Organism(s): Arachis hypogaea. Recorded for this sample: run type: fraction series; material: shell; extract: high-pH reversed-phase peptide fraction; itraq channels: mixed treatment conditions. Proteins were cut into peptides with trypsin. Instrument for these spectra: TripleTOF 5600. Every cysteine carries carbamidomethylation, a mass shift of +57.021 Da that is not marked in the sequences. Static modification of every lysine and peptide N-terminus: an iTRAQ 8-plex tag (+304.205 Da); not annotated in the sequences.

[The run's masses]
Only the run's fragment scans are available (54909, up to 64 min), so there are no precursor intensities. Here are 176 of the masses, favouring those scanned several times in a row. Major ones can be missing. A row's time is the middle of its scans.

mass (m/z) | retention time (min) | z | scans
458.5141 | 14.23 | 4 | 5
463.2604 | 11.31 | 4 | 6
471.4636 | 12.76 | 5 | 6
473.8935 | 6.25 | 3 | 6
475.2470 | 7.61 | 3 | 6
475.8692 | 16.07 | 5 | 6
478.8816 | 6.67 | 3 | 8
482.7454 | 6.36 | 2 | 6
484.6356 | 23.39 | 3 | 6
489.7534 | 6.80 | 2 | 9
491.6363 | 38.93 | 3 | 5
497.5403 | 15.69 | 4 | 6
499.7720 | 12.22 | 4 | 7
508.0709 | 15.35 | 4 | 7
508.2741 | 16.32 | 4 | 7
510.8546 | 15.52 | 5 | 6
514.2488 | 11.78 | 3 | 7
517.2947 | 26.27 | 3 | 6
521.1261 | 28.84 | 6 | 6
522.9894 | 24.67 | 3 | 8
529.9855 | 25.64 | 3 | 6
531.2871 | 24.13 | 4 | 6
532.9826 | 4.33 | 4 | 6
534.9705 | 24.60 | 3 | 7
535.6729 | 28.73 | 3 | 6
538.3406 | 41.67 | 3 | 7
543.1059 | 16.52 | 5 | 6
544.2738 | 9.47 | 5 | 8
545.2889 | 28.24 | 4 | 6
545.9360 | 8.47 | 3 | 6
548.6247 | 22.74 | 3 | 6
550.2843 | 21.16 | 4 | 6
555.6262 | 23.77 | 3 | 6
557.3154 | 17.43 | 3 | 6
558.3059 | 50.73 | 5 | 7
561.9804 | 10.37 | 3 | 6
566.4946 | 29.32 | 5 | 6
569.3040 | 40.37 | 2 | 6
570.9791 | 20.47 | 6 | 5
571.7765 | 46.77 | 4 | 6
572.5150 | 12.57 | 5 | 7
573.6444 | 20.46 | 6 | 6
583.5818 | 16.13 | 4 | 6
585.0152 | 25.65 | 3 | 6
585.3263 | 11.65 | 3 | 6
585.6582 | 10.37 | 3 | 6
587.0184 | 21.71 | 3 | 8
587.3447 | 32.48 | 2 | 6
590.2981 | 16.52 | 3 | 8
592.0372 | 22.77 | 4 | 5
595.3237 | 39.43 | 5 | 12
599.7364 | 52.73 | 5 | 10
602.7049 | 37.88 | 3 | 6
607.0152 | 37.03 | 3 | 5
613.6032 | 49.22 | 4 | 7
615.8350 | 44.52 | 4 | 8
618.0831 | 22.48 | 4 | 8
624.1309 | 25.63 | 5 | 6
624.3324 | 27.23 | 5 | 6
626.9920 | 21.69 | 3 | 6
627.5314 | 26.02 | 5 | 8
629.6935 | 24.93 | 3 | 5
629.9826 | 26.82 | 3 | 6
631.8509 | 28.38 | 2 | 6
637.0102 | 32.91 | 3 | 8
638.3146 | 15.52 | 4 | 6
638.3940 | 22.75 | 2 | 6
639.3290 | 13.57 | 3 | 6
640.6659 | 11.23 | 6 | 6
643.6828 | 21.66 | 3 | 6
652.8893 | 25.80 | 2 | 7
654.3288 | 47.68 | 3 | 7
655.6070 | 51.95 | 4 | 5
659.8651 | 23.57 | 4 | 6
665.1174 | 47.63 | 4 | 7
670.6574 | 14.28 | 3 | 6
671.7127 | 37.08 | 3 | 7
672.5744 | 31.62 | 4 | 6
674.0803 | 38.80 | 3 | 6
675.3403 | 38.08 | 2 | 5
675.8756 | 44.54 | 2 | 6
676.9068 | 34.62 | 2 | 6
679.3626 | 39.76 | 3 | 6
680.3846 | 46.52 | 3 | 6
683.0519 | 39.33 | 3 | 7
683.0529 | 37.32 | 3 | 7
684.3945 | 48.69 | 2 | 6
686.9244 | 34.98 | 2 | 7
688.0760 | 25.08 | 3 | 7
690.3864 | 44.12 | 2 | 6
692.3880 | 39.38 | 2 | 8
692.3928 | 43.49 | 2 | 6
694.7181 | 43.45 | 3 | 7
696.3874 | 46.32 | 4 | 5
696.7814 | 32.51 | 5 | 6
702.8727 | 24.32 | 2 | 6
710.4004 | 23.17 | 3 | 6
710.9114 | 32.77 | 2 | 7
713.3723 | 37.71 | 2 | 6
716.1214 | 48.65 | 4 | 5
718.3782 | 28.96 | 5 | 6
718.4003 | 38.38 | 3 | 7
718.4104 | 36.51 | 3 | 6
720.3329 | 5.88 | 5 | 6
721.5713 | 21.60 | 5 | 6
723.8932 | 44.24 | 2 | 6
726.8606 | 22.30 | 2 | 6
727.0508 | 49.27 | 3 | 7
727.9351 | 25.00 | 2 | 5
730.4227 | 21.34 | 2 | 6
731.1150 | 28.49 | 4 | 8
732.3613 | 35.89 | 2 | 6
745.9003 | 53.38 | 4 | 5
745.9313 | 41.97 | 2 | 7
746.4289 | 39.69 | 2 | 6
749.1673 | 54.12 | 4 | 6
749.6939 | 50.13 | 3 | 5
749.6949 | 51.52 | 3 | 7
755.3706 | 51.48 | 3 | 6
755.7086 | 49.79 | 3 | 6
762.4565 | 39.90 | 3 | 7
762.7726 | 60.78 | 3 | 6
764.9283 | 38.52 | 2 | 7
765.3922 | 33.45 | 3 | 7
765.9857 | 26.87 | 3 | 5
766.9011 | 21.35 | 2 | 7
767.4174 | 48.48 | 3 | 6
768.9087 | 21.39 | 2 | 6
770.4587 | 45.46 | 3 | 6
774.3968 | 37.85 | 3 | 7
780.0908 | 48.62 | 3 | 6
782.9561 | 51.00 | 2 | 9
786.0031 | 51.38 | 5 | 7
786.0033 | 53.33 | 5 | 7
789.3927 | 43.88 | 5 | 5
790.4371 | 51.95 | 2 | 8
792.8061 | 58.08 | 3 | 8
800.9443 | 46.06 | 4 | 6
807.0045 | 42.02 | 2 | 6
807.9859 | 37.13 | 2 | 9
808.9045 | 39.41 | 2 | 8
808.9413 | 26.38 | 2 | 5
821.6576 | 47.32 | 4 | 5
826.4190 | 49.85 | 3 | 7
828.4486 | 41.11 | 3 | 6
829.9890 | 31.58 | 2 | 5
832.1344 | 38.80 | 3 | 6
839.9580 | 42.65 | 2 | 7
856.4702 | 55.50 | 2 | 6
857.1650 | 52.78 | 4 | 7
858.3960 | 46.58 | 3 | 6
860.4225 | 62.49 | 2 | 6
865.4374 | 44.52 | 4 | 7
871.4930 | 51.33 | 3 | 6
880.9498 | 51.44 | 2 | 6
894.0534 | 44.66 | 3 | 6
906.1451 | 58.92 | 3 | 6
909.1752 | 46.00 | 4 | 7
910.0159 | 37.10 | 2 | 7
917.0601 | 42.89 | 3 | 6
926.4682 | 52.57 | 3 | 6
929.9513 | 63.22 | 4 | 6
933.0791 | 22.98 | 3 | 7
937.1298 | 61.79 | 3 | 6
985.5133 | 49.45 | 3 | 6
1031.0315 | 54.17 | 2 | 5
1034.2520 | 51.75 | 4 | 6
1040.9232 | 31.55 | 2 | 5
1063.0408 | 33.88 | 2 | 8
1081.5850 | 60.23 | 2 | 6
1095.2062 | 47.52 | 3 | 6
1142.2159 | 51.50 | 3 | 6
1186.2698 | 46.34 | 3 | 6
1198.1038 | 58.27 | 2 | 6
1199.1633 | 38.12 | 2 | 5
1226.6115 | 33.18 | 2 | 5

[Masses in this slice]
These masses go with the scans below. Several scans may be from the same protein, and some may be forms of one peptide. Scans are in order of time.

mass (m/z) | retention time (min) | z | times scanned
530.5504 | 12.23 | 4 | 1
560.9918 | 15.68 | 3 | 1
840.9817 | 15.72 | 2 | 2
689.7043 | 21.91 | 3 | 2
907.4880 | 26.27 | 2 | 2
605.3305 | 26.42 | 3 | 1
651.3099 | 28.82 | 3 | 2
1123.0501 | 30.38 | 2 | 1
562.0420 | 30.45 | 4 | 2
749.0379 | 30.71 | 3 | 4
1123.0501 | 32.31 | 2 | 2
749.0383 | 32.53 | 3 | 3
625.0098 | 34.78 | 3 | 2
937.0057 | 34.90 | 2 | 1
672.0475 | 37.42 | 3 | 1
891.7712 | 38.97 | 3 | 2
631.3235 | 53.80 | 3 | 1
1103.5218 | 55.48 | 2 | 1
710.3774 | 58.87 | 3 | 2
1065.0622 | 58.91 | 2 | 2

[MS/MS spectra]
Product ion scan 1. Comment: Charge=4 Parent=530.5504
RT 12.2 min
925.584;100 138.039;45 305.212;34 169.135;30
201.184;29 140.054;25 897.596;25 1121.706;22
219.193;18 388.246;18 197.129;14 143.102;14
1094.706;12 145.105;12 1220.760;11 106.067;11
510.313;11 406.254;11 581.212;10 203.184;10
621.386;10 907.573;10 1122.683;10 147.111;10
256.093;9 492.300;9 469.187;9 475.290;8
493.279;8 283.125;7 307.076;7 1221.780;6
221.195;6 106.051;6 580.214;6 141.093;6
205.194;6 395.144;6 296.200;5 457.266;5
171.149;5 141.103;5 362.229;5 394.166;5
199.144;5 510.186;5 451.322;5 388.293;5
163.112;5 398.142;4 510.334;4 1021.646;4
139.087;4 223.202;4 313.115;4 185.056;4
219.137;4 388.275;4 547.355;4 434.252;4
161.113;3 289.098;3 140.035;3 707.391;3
Best match: unidentified

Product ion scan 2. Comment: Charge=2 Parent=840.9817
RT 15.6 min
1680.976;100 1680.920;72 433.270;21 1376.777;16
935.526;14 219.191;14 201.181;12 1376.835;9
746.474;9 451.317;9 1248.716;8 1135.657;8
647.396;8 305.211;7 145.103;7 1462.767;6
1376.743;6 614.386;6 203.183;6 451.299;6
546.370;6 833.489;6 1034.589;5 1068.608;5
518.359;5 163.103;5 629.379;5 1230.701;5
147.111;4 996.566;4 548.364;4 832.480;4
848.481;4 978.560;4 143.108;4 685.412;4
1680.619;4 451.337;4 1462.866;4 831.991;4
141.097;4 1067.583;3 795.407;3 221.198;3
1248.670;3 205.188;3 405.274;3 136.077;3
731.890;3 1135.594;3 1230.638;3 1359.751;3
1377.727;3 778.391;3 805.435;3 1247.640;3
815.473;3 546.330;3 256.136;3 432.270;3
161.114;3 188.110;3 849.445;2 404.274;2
Best match: QITVSYAYK
Certainty: firm, 99%
Source protein: RRM domain-containing protein (Ahy_A09g045031, A0A445BLD0)
Peak identities: Y immonium = 136.077 | whole tag = 305.211 | a1 = 405.274 | b1 = 433.270 | y1 = 451.317 | a2 = 518.359 | y2 = 614.386 | b3 = 647.396 | y3 = 685.412 | b4 = 746.474 | p-H2O^2 = 831.991 | p-NH3^2 = 832.480 | b5 = 833.489 | y4 = 848.481 | y5 = 935.526 | b6-H2O = 978.560 | b6 = 996.566 | y6 = 1034.589 | b7 = 1067.583 | y8-H2O = 1230.701 | y8 = 1248.716 | p = 1680.976

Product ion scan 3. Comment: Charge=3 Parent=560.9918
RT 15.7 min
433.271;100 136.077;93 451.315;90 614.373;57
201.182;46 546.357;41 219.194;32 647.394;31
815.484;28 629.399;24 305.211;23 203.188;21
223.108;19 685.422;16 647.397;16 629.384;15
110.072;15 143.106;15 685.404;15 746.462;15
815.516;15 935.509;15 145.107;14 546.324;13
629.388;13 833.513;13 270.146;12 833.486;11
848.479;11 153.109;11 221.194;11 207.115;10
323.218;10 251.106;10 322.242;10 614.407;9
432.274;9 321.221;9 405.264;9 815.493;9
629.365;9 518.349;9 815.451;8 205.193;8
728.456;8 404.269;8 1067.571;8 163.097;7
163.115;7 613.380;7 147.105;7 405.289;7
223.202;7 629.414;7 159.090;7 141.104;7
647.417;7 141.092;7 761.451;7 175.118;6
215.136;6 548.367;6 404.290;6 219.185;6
The same neutral mass as scan 2, in a different charge state and at about the same time. Recurring here: scan 2's b1, b3, b4, y1, y2, y3, y4 and y5.
Best match: QITVSYAYK
Certainty: firm, 99%
Source protein: RRM domain-containing protein (Ahy_A09g045031, A0A445BLD0)
Peak identities: Y immonium = 136.077 | internal IT = 215.136 | whole tag = 305.211 | b1 = 433.271 | y1 = 451.315 | b2 = 546.357 | y2 = 614.373 | b3-H2O = 629.388 | b3 = 647.397 | y3 = 685.422 | b4-H2O = 728.456 | b4 = 746.462 | b5-H2O = 815.493 | b5 = 833.513 | y4 = 848.479 | y5 = 935.509

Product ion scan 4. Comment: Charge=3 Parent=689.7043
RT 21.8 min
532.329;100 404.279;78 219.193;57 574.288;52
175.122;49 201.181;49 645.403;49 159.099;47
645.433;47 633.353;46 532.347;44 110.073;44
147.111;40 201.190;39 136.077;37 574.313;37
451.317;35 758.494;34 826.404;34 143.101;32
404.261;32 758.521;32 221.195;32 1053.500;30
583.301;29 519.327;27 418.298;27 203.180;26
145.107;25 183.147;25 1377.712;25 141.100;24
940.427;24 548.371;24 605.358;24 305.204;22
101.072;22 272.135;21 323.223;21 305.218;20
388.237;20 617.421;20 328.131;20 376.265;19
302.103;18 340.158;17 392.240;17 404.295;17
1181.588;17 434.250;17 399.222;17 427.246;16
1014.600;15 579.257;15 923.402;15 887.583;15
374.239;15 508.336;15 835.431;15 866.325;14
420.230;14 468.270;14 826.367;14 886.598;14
Best match: VQIIQQINHDGEVNR
Certainty: firm, 99%
Source protein: Histone-binding protein RBBP4-like N-terminal domain-containing protein (Ahy_A03g010403, A0A445DM15)
Peak identities: Q immonium = 101.072 | H immonium = 110.073 | y1 = 175.122 | y2-NH3 = 272.135 | internal DGE = 302.103 | whole tag = 305.218 | y3 = 388.237 | b1 = 404.279 | b2 = 532.347 | y5 = 574.288 | a3 = 617.421 | b3 = 645.433 | b4 = 758.521 | y7 = 826.404 | y8-NH3 = 923.402 | y8 = 940.427 | y9 = 1053.500 | y10 = 1181.588

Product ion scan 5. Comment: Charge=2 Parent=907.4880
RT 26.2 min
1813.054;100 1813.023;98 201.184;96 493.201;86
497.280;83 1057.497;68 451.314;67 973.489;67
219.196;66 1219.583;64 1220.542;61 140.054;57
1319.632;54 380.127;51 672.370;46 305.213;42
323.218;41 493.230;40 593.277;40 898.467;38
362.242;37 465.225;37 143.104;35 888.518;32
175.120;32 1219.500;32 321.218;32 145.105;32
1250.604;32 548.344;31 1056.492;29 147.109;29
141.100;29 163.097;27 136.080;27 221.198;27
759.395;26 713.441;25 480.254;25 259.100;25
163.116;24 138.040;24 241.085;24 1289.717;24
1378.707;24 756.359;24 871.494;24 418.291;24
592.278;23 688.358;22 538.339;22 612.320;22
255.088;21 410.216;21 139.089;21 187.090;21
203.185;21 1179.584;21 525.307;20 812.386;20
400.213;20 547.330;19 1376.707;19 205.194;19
Best match: GYFSVDYNLK
Certainty: good, 90%
Source protein: glycerophosphodiester phosphodiesterase (Ahy_A01g004650, A0A445EWP0)
Peak identities: whole tag = 305.213 | y1 = 451.314 | b2 = 525.307 | b3 = 672.370 | b4 = 759.395 | b6 = 973.489 | b8 = 1250.604 | y8 = 1289.717

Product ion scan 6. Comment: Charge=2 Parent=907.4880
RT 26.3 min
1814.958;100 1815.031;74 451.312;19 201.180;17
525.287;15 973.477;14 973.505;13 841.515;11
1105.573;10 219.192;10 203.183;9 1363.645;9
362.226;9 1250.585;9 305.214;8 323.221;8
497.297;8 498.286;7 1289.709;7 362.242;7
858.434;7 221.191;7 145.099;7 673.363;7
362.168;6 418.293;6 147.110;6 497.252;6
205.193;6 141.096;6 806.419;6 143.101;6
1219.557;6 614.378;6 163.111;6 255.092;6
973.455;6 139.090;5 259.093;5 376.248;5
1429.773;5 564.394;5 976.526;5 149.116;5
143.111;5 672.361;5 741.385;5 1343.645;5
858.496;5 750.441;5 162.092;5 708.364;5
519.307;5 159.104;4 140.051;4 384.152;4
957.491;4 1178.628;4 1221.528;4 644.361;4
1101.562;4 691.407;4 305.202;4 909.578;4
Same precursor as scan 5 and at about the same time. Shared peaks include that scan's b3, b6, b8, y1 and y8.
Best match: GYFSVDYNLK
Certainty: firm, 99%
Source protein: glycerophosphodiester phosphodiesterase (Ahy_A01g004650, A0A445EWP0)
Peak identities: b1 = 362.226 | y1 = 451.312 | a2 = 497.297 | y6-H2O^2 = 519.307 | b2 = 525.287 | y2 = 564.394 | a3 = 644.361 | b3 = 672.361 | b4-H2O = 741.385 | y4 = 841.515 | b6 = 973.505 | b8 = 1250.585 | y8 = 1289.709 | b9 = 1363.645

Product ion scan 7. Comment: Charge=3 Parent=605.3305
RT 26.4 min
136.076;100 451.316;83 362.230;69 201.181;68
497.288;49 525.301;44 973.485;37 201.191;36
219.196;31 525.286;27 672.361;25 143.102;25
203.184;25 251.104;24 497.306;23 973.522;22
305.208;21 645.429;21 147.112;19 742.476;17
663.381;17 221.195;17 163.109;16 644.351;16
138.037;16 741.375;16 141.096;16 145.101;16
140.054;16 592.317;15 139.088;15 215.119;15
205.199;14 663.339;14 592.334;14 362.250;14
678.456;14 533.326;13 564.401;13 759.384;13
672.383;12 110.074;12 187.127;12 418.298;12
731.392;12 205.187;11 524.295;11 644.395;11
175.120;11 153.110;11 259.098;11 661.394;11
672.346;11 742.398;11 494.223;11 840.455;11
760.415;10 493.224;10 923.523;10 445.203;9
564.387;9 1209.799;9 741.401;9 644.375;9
The same neutral mass as scan 5, in a different charge state and at about the same time. Recurring here: scan 5's b2, b3, b4, b6 and y1.
Best match: GYFSVDYNLK
Certainty: firm, 99%
Source protein: glycerophosphodiester phosphodiesterase (Ahy_A01g004650, A0A445EWP0)
Peak identities: Y immonium = 136.076 | whole tag = 305.208 | b1 = 362.230 | y1 = 451.316 | a2 = 497.306 | b2 = 525.301 | y2 = 564.401 | a3 = 644.375 | b3 = 672.361 | y3 = 678.456 | b4-H2O = 741.375 | b4 = 759.384 | b5-H2O = 840.455 | b6 = 973.485

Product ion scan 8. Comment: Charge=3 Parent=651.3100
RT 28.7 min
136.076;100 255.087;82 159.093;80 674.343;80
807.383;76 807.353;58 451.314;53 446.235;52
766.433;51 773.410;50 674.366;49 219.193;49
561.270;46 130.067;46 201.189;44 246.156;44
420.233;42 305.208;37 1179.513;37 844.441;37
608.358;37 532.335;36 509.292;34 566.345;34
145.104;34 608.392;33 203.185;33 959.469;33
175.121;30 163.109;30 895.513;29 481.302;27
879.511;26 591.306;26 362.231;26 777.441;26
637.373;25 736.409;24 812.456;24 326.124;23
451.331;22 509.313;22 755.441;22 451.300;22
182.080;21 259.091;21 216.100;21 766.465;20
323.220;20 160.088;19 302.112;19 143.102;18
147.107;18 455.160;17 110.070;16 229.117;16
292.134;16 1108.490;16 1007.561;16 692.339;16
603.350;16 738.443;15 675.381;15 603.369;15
Best match: N(deam)GNTDWDAVIDAEAR
Certainty: firm, 98%
Source protein: Lil3 protein (Ahy_A01g003006, A0A445ES00)
Peak identities: W immonium = 159.093 | y1 = 175.121 | y2 = 246.156 | b1 = 420.233 | y4 = 446.235 | y5 = 561.270 | b3 = 591.306 | y6 = 674.343 | b4 = 692.339 | y7 = 773.410 | b5 = 807.383 | y8 = 844.441 | y9 = 959.469 | b7 = 1108.490 | b8 = 1179.513

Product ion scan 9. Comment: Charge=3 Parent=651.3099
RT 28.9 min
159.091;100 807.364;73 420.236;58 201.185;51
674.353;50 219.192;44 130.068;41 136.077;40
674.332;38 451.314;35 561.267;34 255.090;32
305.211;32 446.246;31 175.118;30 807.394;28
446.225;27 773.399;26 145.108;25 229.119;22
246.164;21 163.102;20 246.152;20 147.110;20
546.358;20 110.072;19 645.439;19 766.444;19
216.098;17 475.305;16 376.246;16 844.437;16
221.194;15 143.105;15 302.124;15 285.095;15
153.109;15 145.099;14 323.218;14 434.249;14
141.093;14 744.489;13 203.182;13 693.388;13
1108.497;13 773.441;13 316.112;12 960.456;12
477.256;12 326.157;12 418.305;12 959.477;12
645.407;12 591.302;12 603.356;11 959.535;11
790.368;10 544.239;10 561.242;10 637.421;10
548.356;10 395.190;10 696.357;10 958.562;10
Same precursor as scan 8 and at about the same time. Shared peaks include scan 8's b5, b7, y1, y2, y5, y6, y8 and y9.
Best match: N(deam)GNTDWDAVIDAEAR
Certainty: firm, 99%
Source protein: Lil3 protein (Ahy_A01g003006, A0A445ES00)
Peak identities: W immonium = 159.091 | y1 = 175.118 | y2 = 246.152 | whole tag = 305.211 | internal DAE = 316.112 | b1 = 420.236 | b2 = 477.256 | y5-NH3 = 544.239 | y5 = 561.267 | b3 = 591.302 | b4-H2O = 674.332 | y6 = 674.353 | b5-NH3 = 790.368 | b5 = 807.364 | y8 = 844.437 | y9 = 959.477 | b7 = 1108.497

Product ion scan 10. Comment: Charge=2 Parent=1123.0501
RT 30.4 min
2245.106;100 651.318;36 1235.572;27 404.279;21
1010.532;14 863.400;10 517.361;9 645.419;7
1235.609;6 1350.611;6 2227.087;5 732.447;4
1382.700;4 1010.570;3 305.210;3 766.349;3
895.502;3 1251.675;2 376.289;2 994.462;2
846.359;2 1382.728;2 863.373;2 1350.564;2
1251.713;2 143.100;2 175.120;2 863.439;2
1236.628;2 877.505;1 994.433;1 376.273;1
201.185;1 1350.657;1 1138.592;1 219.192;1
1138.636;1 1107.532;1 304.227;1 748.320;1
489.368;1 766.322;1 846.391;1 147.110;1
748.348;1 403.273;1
Best match: VLQSYN(deam)GAIMPN(deam)GGQSFR
Certainty: firm, 99%
Source protein: RRM domain-containing protein (Ahy_B04g069425, A0A444ZCM0)
Peak identities: y1 = 175.120 | whole tag = 305.210 | a1 = 376.289 | b1 = 404.279 | a2 = 489.368 | b2 = 517.361 | b3 = 645.419 | y6 = 651.318 | b4 = 732.447 | y7-H2O = 748.348 | y7 = 766.349 | y8-NH3 = 846.359 | y8 = 863.400 | b5-H2O = 877.505 | b5 = 895.502 | y9 = 994.433 | b6 = 1010.532 | y10 = 1107.532 | b8 = 1138.592 | y12 = 1235.572 | b9 = 1251.675 | y13 = 1350.611 | b10 = 1382.728 | p = 2245.106

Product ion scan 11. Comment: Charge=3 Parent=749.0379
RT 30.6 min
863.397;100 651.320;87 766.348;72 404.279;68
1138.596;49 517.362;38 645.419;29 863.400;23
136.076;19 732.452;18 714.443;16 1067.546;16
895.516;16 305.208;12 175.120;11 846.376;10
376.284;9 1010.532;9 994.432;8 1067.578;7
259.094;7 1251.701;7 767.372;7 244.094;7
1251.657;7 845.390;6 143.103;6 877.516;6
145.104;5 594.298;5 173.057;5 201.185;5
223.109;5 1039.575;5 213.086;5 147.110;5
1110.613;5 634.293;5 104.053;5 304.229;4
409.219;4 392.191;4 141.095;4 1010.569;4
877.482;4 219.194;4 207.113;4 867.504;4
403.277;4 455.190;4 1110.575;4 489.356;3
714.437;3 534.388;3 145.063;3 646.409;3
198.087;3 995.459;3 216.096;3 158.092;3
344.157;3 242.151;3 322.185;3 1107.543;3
The same neutral mass as scan 10, at another charge and at about the same time. Recurring here: scan 10's b8, b9, y1, y6, y7, y8, y9 and y10.
Best match: VLQSYN(deam)GAIMPN(deam)GGQSFR
Certainty: firm, 99%
Source protein: RRM domain-containing protein (Ahy_B04g069425, A0A444ZCM0)
Peak identities: M immonium = 104.053 | Y immonium = 136.076 | y1-NH3 = 158.092 | internal N(deam)G = 173.057 | y1 = 175.120 | internal QS-H2O = 198.087 | internal PN(deam) = 213.086 | internal QS = 216.096 | internal LQ = 242.151 | internal N(deam)GA = 244.094 | y2 = 322.185 | a1 = 376.284 | y3-NH3 = 392.191 | b1 = 404.279 | y3 = 409.219 | internal PN(deam)GGQ = 455.190 | b2 = 517.362 | y5 = 594.298 | y6-NH3 = 634.293 | b3 = 645.419 | y6 = 651.320 | b4-H2O = 714.443 | b4 = 732.452 | y7 = 766.348 | y8-H2O = 845.390 | y8-NH3 = 846.376 | y8 = 863.400 | b5-H2O = 877.516 | b5 = 895.516 | y9 = 994.432 | b6 = 1010.532 | a7 = 1039.575 | b7 = 1067.578 | y10 = 1107.543 | a8 = 1110.613 | b8 = 1138.596 | b9 = 1251.701

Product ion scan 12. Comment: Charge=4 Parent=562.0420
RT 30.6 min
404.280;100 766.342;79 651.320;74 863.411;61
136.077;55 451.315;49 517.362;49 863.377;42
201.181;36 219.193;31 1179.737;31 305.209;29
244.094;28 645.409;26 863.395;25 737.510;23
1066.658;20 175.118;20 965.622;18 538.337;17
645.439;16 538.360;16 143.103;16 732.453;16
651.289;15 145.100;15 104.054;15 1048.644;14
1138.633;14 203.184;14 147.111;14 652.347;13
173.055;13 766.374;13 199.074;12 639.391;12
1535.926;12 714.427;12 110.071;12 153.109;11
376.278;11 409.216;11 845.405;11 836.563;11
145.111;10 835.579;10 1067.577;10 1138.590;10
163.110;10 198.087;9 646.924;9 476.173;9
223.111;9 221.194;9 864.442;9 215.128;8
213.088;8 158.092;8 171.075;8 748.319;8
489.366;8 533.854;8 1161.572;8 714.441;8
Best match: VLQSYNGAIMPN(deam)GGQSFR at M+1
Certainty: fair, 80%
Other possibilities: anything else, speculative, 20%
Source protein: RRM domain-containing protein (Ahy_B04g069425, A0A444ZCM0), if the peptide is right
Peak identities: Y immonium = 136.077 | y1-NH3 = 158.092 | y1 = 175.118 | whole tag = 305.209 | b1 = 404.280 | y3 = 409.216 | a2 = 489.366 | b2 = 517.362 | y6 = 651.320 | b4-H2O = 714.441 | b4 = 732.453 | y7 = 766.342 | y8 = 863.395

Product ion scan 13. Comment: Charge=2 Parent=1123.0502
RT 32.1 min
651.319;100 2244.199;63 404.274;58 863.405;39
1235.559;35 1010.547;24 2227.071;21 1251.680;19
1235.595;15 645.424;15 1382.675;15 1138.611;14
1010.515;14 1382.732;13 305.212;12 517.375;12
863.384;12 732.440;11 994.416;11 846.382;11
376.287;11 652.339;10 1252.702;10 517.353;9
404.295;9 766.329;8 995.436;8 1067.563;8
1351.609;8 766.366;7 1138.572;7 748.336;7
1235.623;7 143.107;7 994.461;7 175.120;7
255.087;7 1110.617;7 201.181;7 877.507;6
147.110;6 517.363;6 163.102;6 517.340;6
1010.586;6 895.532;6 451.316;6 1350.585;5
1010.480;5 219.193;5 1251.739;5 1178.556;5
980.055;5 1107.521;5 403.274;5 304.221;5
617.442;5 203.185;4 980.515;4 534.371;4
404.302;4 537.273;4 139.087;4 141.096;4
Same precursor as scan 10, but 2 min later. Shared peaks include that scan's b9, b10, y1, y6, y8, y10, y12 and y13.
Best match: VLQSYN(deam)GAIMPN(deam)GGQSFR
Certainty: firm, 99%
Source protein: RRM domain-containing protein (Ahy_B04g069425, A0A444ZCM0)
Peak identities: y1 = 175.120 | whole tag = 305.212 | a1 = 376.287 | b1 = 404.274 | b2 = 517.363 | y4 = 537.273 | b3 = 645.424 | y6 = 651.319 | y7-H2O = 748.336 | y8-NH3 = 846.382 | y8 = 863.405 | b5-H2O = 877.507 | b5 = 895.532 | b6 = 1010.547 | b7 = 1067.563 | y10 = 1107.521 | b8 = 1138.611 | y11 = 1178.556 | y12 = 1235.595 | b9 = 1251.680 | y13 = 1350.585 | b10 = 1382.732

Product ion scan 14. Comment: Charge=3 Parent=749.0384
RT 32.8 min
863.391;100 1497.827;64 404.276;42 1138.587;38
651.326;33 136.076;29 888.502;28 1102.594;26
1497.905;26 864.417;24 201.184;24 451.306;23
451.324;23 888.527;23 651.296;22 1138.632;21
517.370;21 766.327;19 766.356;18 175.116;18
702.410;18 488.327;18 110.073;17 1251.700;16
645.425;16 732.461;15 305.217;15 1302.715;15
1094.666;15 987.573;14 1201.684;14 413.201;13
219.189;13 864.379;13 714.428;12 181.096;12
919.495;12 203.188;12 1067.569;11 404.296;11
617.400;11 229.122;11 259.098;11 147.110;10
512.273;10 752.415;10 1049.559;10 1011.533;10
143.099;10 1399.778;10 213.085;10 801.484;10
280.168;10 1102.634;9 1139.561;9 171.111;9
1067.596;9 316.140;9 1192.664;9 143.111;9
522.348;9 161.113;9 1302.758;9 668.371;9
Same precursor as scan 11, but 2 min later. Recurring here: scan 11's b4, b7, b8, b9, y1, y6, y7 and y8.
Best match: VLQSYN(deam)GAIMPN(deam)GGQSFR
Certainty: good, 95%
Source protein: RRM domain-containing protein (Ahy_B04g069425, A0A444ZCM0)
Peak identities: Y immonium = 136.076 | y1 = 175.116 | b1 = 404.276 | b2 = 517.370 | b3 = 645.425 | y6 = 651.326 | b4 = 732.461 | y7 = 766.356 | y8 = 863.391 | b7-H2O = 1049.559 | b7 = 1067.569 | b8 = 1138.587 | b9 = 1251.700

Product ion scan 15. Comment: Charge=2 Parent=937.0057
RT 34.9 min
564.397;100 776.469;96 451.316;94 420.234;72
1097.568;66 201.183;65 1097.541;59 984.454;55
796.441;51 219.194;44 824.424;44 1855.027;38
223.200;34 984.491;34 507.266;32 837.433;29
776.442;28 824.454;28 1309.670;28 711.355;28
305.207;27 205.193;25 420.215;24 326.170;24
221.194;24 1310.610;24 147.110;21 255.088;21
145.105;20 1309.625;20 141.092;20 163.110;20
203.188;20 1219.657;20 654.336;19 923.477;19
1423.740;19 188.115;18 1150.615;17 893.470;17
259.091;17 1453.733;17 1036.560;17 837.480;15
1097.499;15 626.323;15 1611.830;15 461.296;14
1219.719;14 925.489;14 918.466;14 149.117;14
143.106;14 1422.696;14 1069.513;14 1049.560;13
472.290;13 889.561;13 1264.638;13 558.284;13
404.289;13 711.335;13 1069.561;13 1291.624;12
Best match: DSFGICIPDIK
Certainty: firm, 99%
Source protein: glycerophosphodiester phosphodiesterase (Ahy_A01g004650, A0A445EWP0)
Peak identities: internal IPD = 326.170 | b1 = 420.234 | y1 = 451.316 | b2 = 507.266 | y2 = 564.397 | b3 = 654.336 | b4 = 711.355 | y4 = 776.469 | a5 = 796.441 | b5 = 824.454 | y5 = 889.561 | b6 = 984.491 | a7 = 1069.561 | b7 = 1097.568 | y8 = 1219.719 | b9-H2O = 1291.624 | b9 = 1309.625 | b10 = 1422.696

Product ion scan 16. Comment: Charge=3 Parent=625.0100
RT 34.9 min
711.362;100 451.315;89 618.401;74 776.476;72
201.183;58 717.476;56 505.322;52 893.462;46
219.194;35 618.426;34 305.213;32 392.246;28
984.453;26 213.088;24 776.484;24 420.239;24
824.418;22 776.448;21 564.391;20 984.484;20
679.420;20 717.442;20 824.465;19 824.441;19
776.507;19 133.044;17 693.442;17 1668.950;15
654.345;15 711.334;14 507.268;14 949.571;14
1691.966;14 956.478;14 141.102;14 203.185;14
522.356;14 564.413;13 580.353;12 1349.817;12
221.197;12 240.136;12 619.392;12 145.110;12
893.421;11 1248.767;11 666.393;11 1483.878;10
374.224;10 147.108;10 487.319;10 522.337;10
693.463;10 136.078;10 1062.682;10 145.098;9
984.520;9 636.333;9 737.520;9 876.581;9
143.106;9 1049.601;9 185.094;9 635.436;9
The same neutral mass as scan 15, in a different charge state and at about the same time. Recurring here: scan 15's b1, b2, b3, b4, b5, b6, y1 and y4.
Best match: DSFGICIPDIK
Certainty: firm, 99%
Source protein: glycerophosphodiester phosphodiesterase (Ahy_A01g004650, A0A445EWP0)
Peak identities: C(cam) immonium = 133.044 | whole tag = 305.213 | a1 = 392.246 | b1 = 420.239 | y1 = 451.315 | b2 = 507.268 | y2 = 564.413 | b3-H2O = 636.333 | b3 = 654.345 | y3 = 679.420 | b4 = 711.362 | y4 = 776.484 | b5 = 824.441 | a6 = 956.478 | b6 = 984.484 | y6 = 1049.601

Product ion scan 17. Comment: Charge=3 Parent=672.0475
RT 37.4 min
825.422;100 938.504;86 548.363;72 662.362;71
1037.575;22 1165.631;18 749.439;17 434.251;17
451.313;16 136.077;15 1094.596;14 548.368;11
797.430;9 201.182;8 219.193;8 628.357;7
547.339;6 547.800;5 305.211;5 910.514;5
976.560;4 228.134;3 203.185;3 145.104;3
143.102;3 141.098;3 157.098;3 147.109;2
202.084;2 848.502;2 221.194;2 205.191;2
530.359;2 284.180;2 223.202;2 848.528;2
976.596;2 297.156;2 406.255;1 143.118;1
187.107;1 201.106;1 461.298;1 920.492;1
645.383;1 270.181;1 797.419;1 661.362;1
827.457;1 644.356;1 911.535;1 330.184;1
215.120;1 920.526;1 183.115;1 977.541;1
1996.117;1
Best match: no confident match

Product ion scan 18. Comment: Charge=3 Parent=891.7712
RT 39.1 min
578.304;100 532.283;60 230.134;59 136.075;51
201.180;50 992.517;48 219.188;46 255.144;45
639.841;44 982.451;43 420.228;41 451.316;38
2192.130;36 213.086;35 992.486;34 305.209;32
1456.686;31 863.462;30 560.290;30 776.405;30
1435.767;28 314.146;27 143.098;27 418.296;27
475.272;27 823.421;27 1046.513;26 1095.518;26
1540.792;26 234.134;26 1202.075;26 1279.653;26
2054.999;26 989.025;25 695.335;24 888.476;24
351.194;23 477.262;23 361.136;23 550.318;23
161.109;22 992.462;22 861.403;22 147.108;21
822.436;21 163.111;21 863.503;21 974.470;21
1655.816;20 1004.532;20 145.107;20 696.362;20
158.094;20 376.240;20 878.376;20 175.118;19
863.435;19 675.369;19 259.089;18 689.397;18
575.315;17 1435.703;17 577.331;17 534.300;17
Best match: DGTPFCLSSADLIESTTVAQTR
Certainty: good, 90%
Source protein: glycerophosphodiester phosphodiesterase (Ahy_A01g004650, A0A445EWP0)
Peak identities: y1-NH3 = 158.094 | y1 = 175.118 | b2 = 477.262 | a3 = 550.318 | b3-H2O = 560.290 | b3 = 578.304 | b4 = 675.369 | b5 = 822.436 | y8 = 863.462 | b6 = 982.451 | y9 = 992.486

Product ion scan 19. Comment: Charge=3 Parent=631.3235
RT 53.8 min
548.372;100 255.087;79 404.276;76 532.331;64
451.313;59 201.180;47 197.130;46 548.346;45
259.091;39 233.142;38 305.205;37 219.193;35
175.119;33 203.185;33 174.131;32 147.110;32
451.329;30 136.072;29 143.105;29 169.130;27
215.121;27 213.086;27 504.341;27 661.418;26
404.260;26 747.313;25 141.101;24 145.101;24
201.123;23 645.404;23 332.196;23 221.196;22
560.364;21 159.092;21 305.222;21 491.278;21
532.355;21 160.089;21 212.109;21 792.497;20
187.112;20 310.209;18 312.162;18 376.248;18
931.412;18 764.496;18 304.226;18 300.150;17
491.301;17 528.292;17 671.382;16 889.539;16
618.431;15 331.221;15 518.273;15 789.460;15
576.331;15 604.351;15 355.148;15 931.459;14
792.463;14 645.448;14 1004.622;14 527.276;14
Best match: not identified

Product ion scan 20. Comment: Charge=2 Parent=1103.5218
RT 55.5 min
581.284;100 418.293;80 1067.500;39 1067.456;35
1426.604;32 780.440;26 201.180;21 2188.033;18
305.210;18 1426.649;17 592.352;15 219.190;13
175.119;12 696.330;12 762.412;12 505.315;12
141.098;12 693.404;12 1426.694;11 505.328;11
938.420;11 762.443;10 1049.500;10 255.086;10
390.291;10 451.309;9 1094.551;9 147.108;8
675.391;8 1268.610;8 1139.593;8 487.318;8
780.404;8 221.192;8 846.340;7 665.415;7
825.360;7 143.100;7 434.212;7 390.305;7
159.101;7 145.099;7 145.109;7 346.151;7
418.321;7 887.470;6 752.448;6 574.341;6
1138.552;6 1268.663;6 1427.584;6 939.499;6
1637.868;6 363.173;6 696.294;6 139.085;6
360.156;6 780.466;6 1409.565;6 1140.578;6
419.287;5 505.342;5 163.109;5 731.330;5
Best match: LSSTSPFDELEDFAMGR
Certainty: firm, 99%
Source protein: J domain-containing protein (Ahy_B08g089232, A0A444XX78)
Peak identities: y1 = 175.119 | whole tag = 305.210 | y3-NH3 = 346.151 | internal PFD = 360.156 | a1 = 390.305 | b1 = 418.293 | y4 = 434.212 | b2-H2O = 487.318 | b2 = 505.328 | b3-H2O = 574.341 | y5 = 581.284 | b3 = 592.352 | a4 = 665.415 | b4-H2O = 675.391 | b4 = 693.404 | a5 = 752.448 | b5-H2O = 762.443 | b5 = 780.440 | y7 = 825.360 | y9 = 1067.500 | p-H2O^2 = 1094.551 | b8 = 1139.593 | b9 = 1268.610 | y12 = 1426.649

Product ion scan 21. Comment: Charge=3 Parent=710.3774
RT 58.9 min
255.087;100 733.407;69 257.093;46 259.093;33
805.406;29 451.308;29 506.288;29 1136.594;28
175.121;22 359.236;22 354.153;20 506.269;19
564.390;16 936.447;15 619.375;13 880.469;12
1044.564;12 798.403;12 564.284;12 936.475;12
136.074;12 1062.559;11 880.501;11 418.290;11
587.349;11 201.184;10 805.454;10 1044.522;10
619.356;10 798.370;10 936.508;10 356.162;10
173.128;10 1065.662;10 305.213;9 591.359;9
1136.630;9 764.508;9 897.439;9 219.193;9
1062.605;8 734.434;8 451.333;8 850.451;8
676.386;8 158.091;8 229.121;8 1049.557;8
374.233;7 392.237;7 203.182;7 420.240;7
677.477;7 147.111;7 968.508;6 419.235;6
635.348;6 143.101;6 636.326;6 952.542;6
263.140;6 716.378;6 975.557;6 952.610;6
Best match: SNINFLSLSDFLDLAR
Certainty: firm, 99%
Source protein: glycerophosphodiester phosphodiesterase (Ahy_A01g004650, A0A445EWP0)
Peak identities: y1-NH3 = 158.091 | y1 = 175.121 | y4-NH3^2 = 229.121 | whole tag = 305.213 | y3 = 359.236 | b1 = 392.237 | b2 = 506.288 | y5 = 587.349 | b3 = 619.375 | b4-NH3 = 716.378 | b4 = 733.407 | y6 = 734.434 | b5 = 880.469 | y8 = 936.475 | b6-H2O = 975.557 | y9 = 1049.557 | b7-H2O = 1062.605 | y10 = 1136.594

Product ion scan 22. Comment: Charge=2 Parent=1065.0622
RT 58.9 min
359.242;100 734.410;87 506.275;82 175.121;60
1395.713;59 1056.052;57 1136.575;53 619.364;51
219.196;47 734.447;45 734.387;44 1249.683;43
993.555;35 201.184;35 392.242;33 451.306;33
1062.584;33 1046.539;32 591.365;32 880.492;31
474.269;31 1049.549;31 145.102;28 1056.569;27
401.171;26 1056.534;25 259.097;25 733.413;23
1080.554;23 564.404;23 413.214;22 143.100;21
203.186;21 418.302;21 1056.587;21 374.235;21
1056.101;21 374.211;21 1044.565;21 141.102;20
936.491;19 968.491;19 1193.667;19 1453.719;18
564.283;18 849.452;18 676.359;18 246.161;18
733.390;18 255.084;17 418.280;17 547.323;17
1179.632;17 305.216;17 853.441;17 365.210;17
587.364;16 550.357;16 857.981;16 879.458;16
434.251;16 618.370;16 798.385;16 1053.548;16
Same neutral mass as scan 21, at another charge and at about the same time. Shared peaks include that scan's b1, b3, b4, y1, y3, y8, y9 and y10.
Best match: SNINFLSLSDFLDLAR
Certainty: firm, 99%
Source protein: glycerophosphodiester phosphodiesterase (Ahy_A01g004650, A0A445EWP0)
Peak identities: y1 = 175.121 | y3 = 359.242 | b1 = 392.242 | y4 = 474.269 | a3 = 591.365 | b3 = 619.364 | b4 = 733.413 | y6 = 734.410 | y7 = 849.452 | b5 = 880.492 | y8 = 936.491 | b6 = 993.555 | y9 = 1049.549 | p-NH3^2 = 1056.569 | b7-H2O = 1062.584 | y10 = 1136.575 | b8 = 1193.667 | y11 = 1249.683

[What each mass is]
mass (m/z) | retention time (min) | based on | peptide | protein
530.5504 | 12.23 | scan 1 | unassigned | -
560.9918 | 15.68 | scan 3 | QITVSYAYK | RRM domain-containing protein (A0A445BLD0)
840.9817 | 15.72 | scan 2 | QITVSYAYK | RRM domain-containing protein (A0A445BLD0)
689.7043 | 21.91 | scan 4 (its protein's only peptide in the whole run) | VQIIQQINHDGEVNR | Histone-binding protein RBBP4-like N-terminal domain-containing protein (A0A445DM15) (rests on one peptide)
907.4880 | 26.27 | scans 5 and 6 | GYFSVDYNLK | glycerophosphodiester phosphodiesterase (A0A445EWP0)
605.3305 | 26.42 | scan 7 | GYFSVDYNLK | glycerophosphodiester phosphodiesterase (A0A445EWP0)
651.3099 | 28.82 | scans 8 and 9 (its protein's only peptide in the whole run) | N(deam)GNTDWDAVIDAEAR | Lil3 protein (A0A445ES00) (rests on one peptide)
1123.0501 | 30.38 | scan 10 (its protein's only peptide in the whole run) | VLQSYN(deam)GAIMPN(deam)GGQSFR | RRM domain-containing protein (A0A444ZCM0) (rests on one peptide)
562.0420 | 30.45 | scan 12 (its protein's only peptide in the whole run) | VLQSYNGAIMPN(deam)GGQSFR at M+1 (uncertain) | RRM domain-containing protein (A0A444ZCM0), if the peptide is right (rests on one peptide)
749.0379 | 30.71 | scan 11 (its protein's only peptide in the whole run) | VLQSYN(deam)GAIMPN(deam)GGQSFR | RRM domain-containing protein (A0A444ZCM0) (rests on one peptide)
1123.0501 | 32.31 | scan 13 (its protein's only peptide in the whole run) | VLQSYN(deam)GAIMPN(deam)GGQSFR | RRM domain-containing protein (A0A444ZCM0) (rests on one peptide)
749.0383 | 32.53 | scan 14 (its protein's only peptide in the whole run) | VLQSYN(deam)GAIMPN(deam)GGQSFR | RRM domain-containing protein (A0A444ZCM0) (rests on one peptide)
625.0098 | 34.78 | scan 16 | DSFGICIPDIK | glycerophosphodiester phosphodiesterase (A0A445EWP0)
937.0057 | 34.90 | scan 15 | DSFGICIPDIK | glycerophosphodiester phosphodiesterase (A0A445EWP0)
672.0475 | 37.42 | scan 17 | unassigned | -
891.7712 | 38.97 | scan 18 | DGTPFCLSSADLIESTTVAQTR | glycerophosphodiester phosphodiesterase (A0A445EWP0)
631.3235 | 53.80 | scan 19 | unassigned | -
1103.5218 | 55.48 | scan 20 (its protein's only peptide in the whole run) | LSSTSPFDELEDFAMGR | J domain-containing protein (A0A444XX78) (rests on one peptide)
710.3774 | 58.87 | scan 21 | SNINFLSLSDFLDLAR | glycerophosphodiester phosphodiesterase (A0A445EWP0)
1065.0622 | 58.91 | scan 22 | SNINFLSLSDFLDLAR | glycerophosphodiester phosphodiesterase (A0A445EWP0)

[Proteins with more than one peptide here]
- Scans 5, 6, 7, 15, 16, 18, 21 and 22: 4 peptides of glycerophosphodiester phosphodiesterase (Ahy_A01g004650, A0A445EWP0). These scans cover residues 83-93, 120-129, 397-418 and 470-485 of its 760 residues.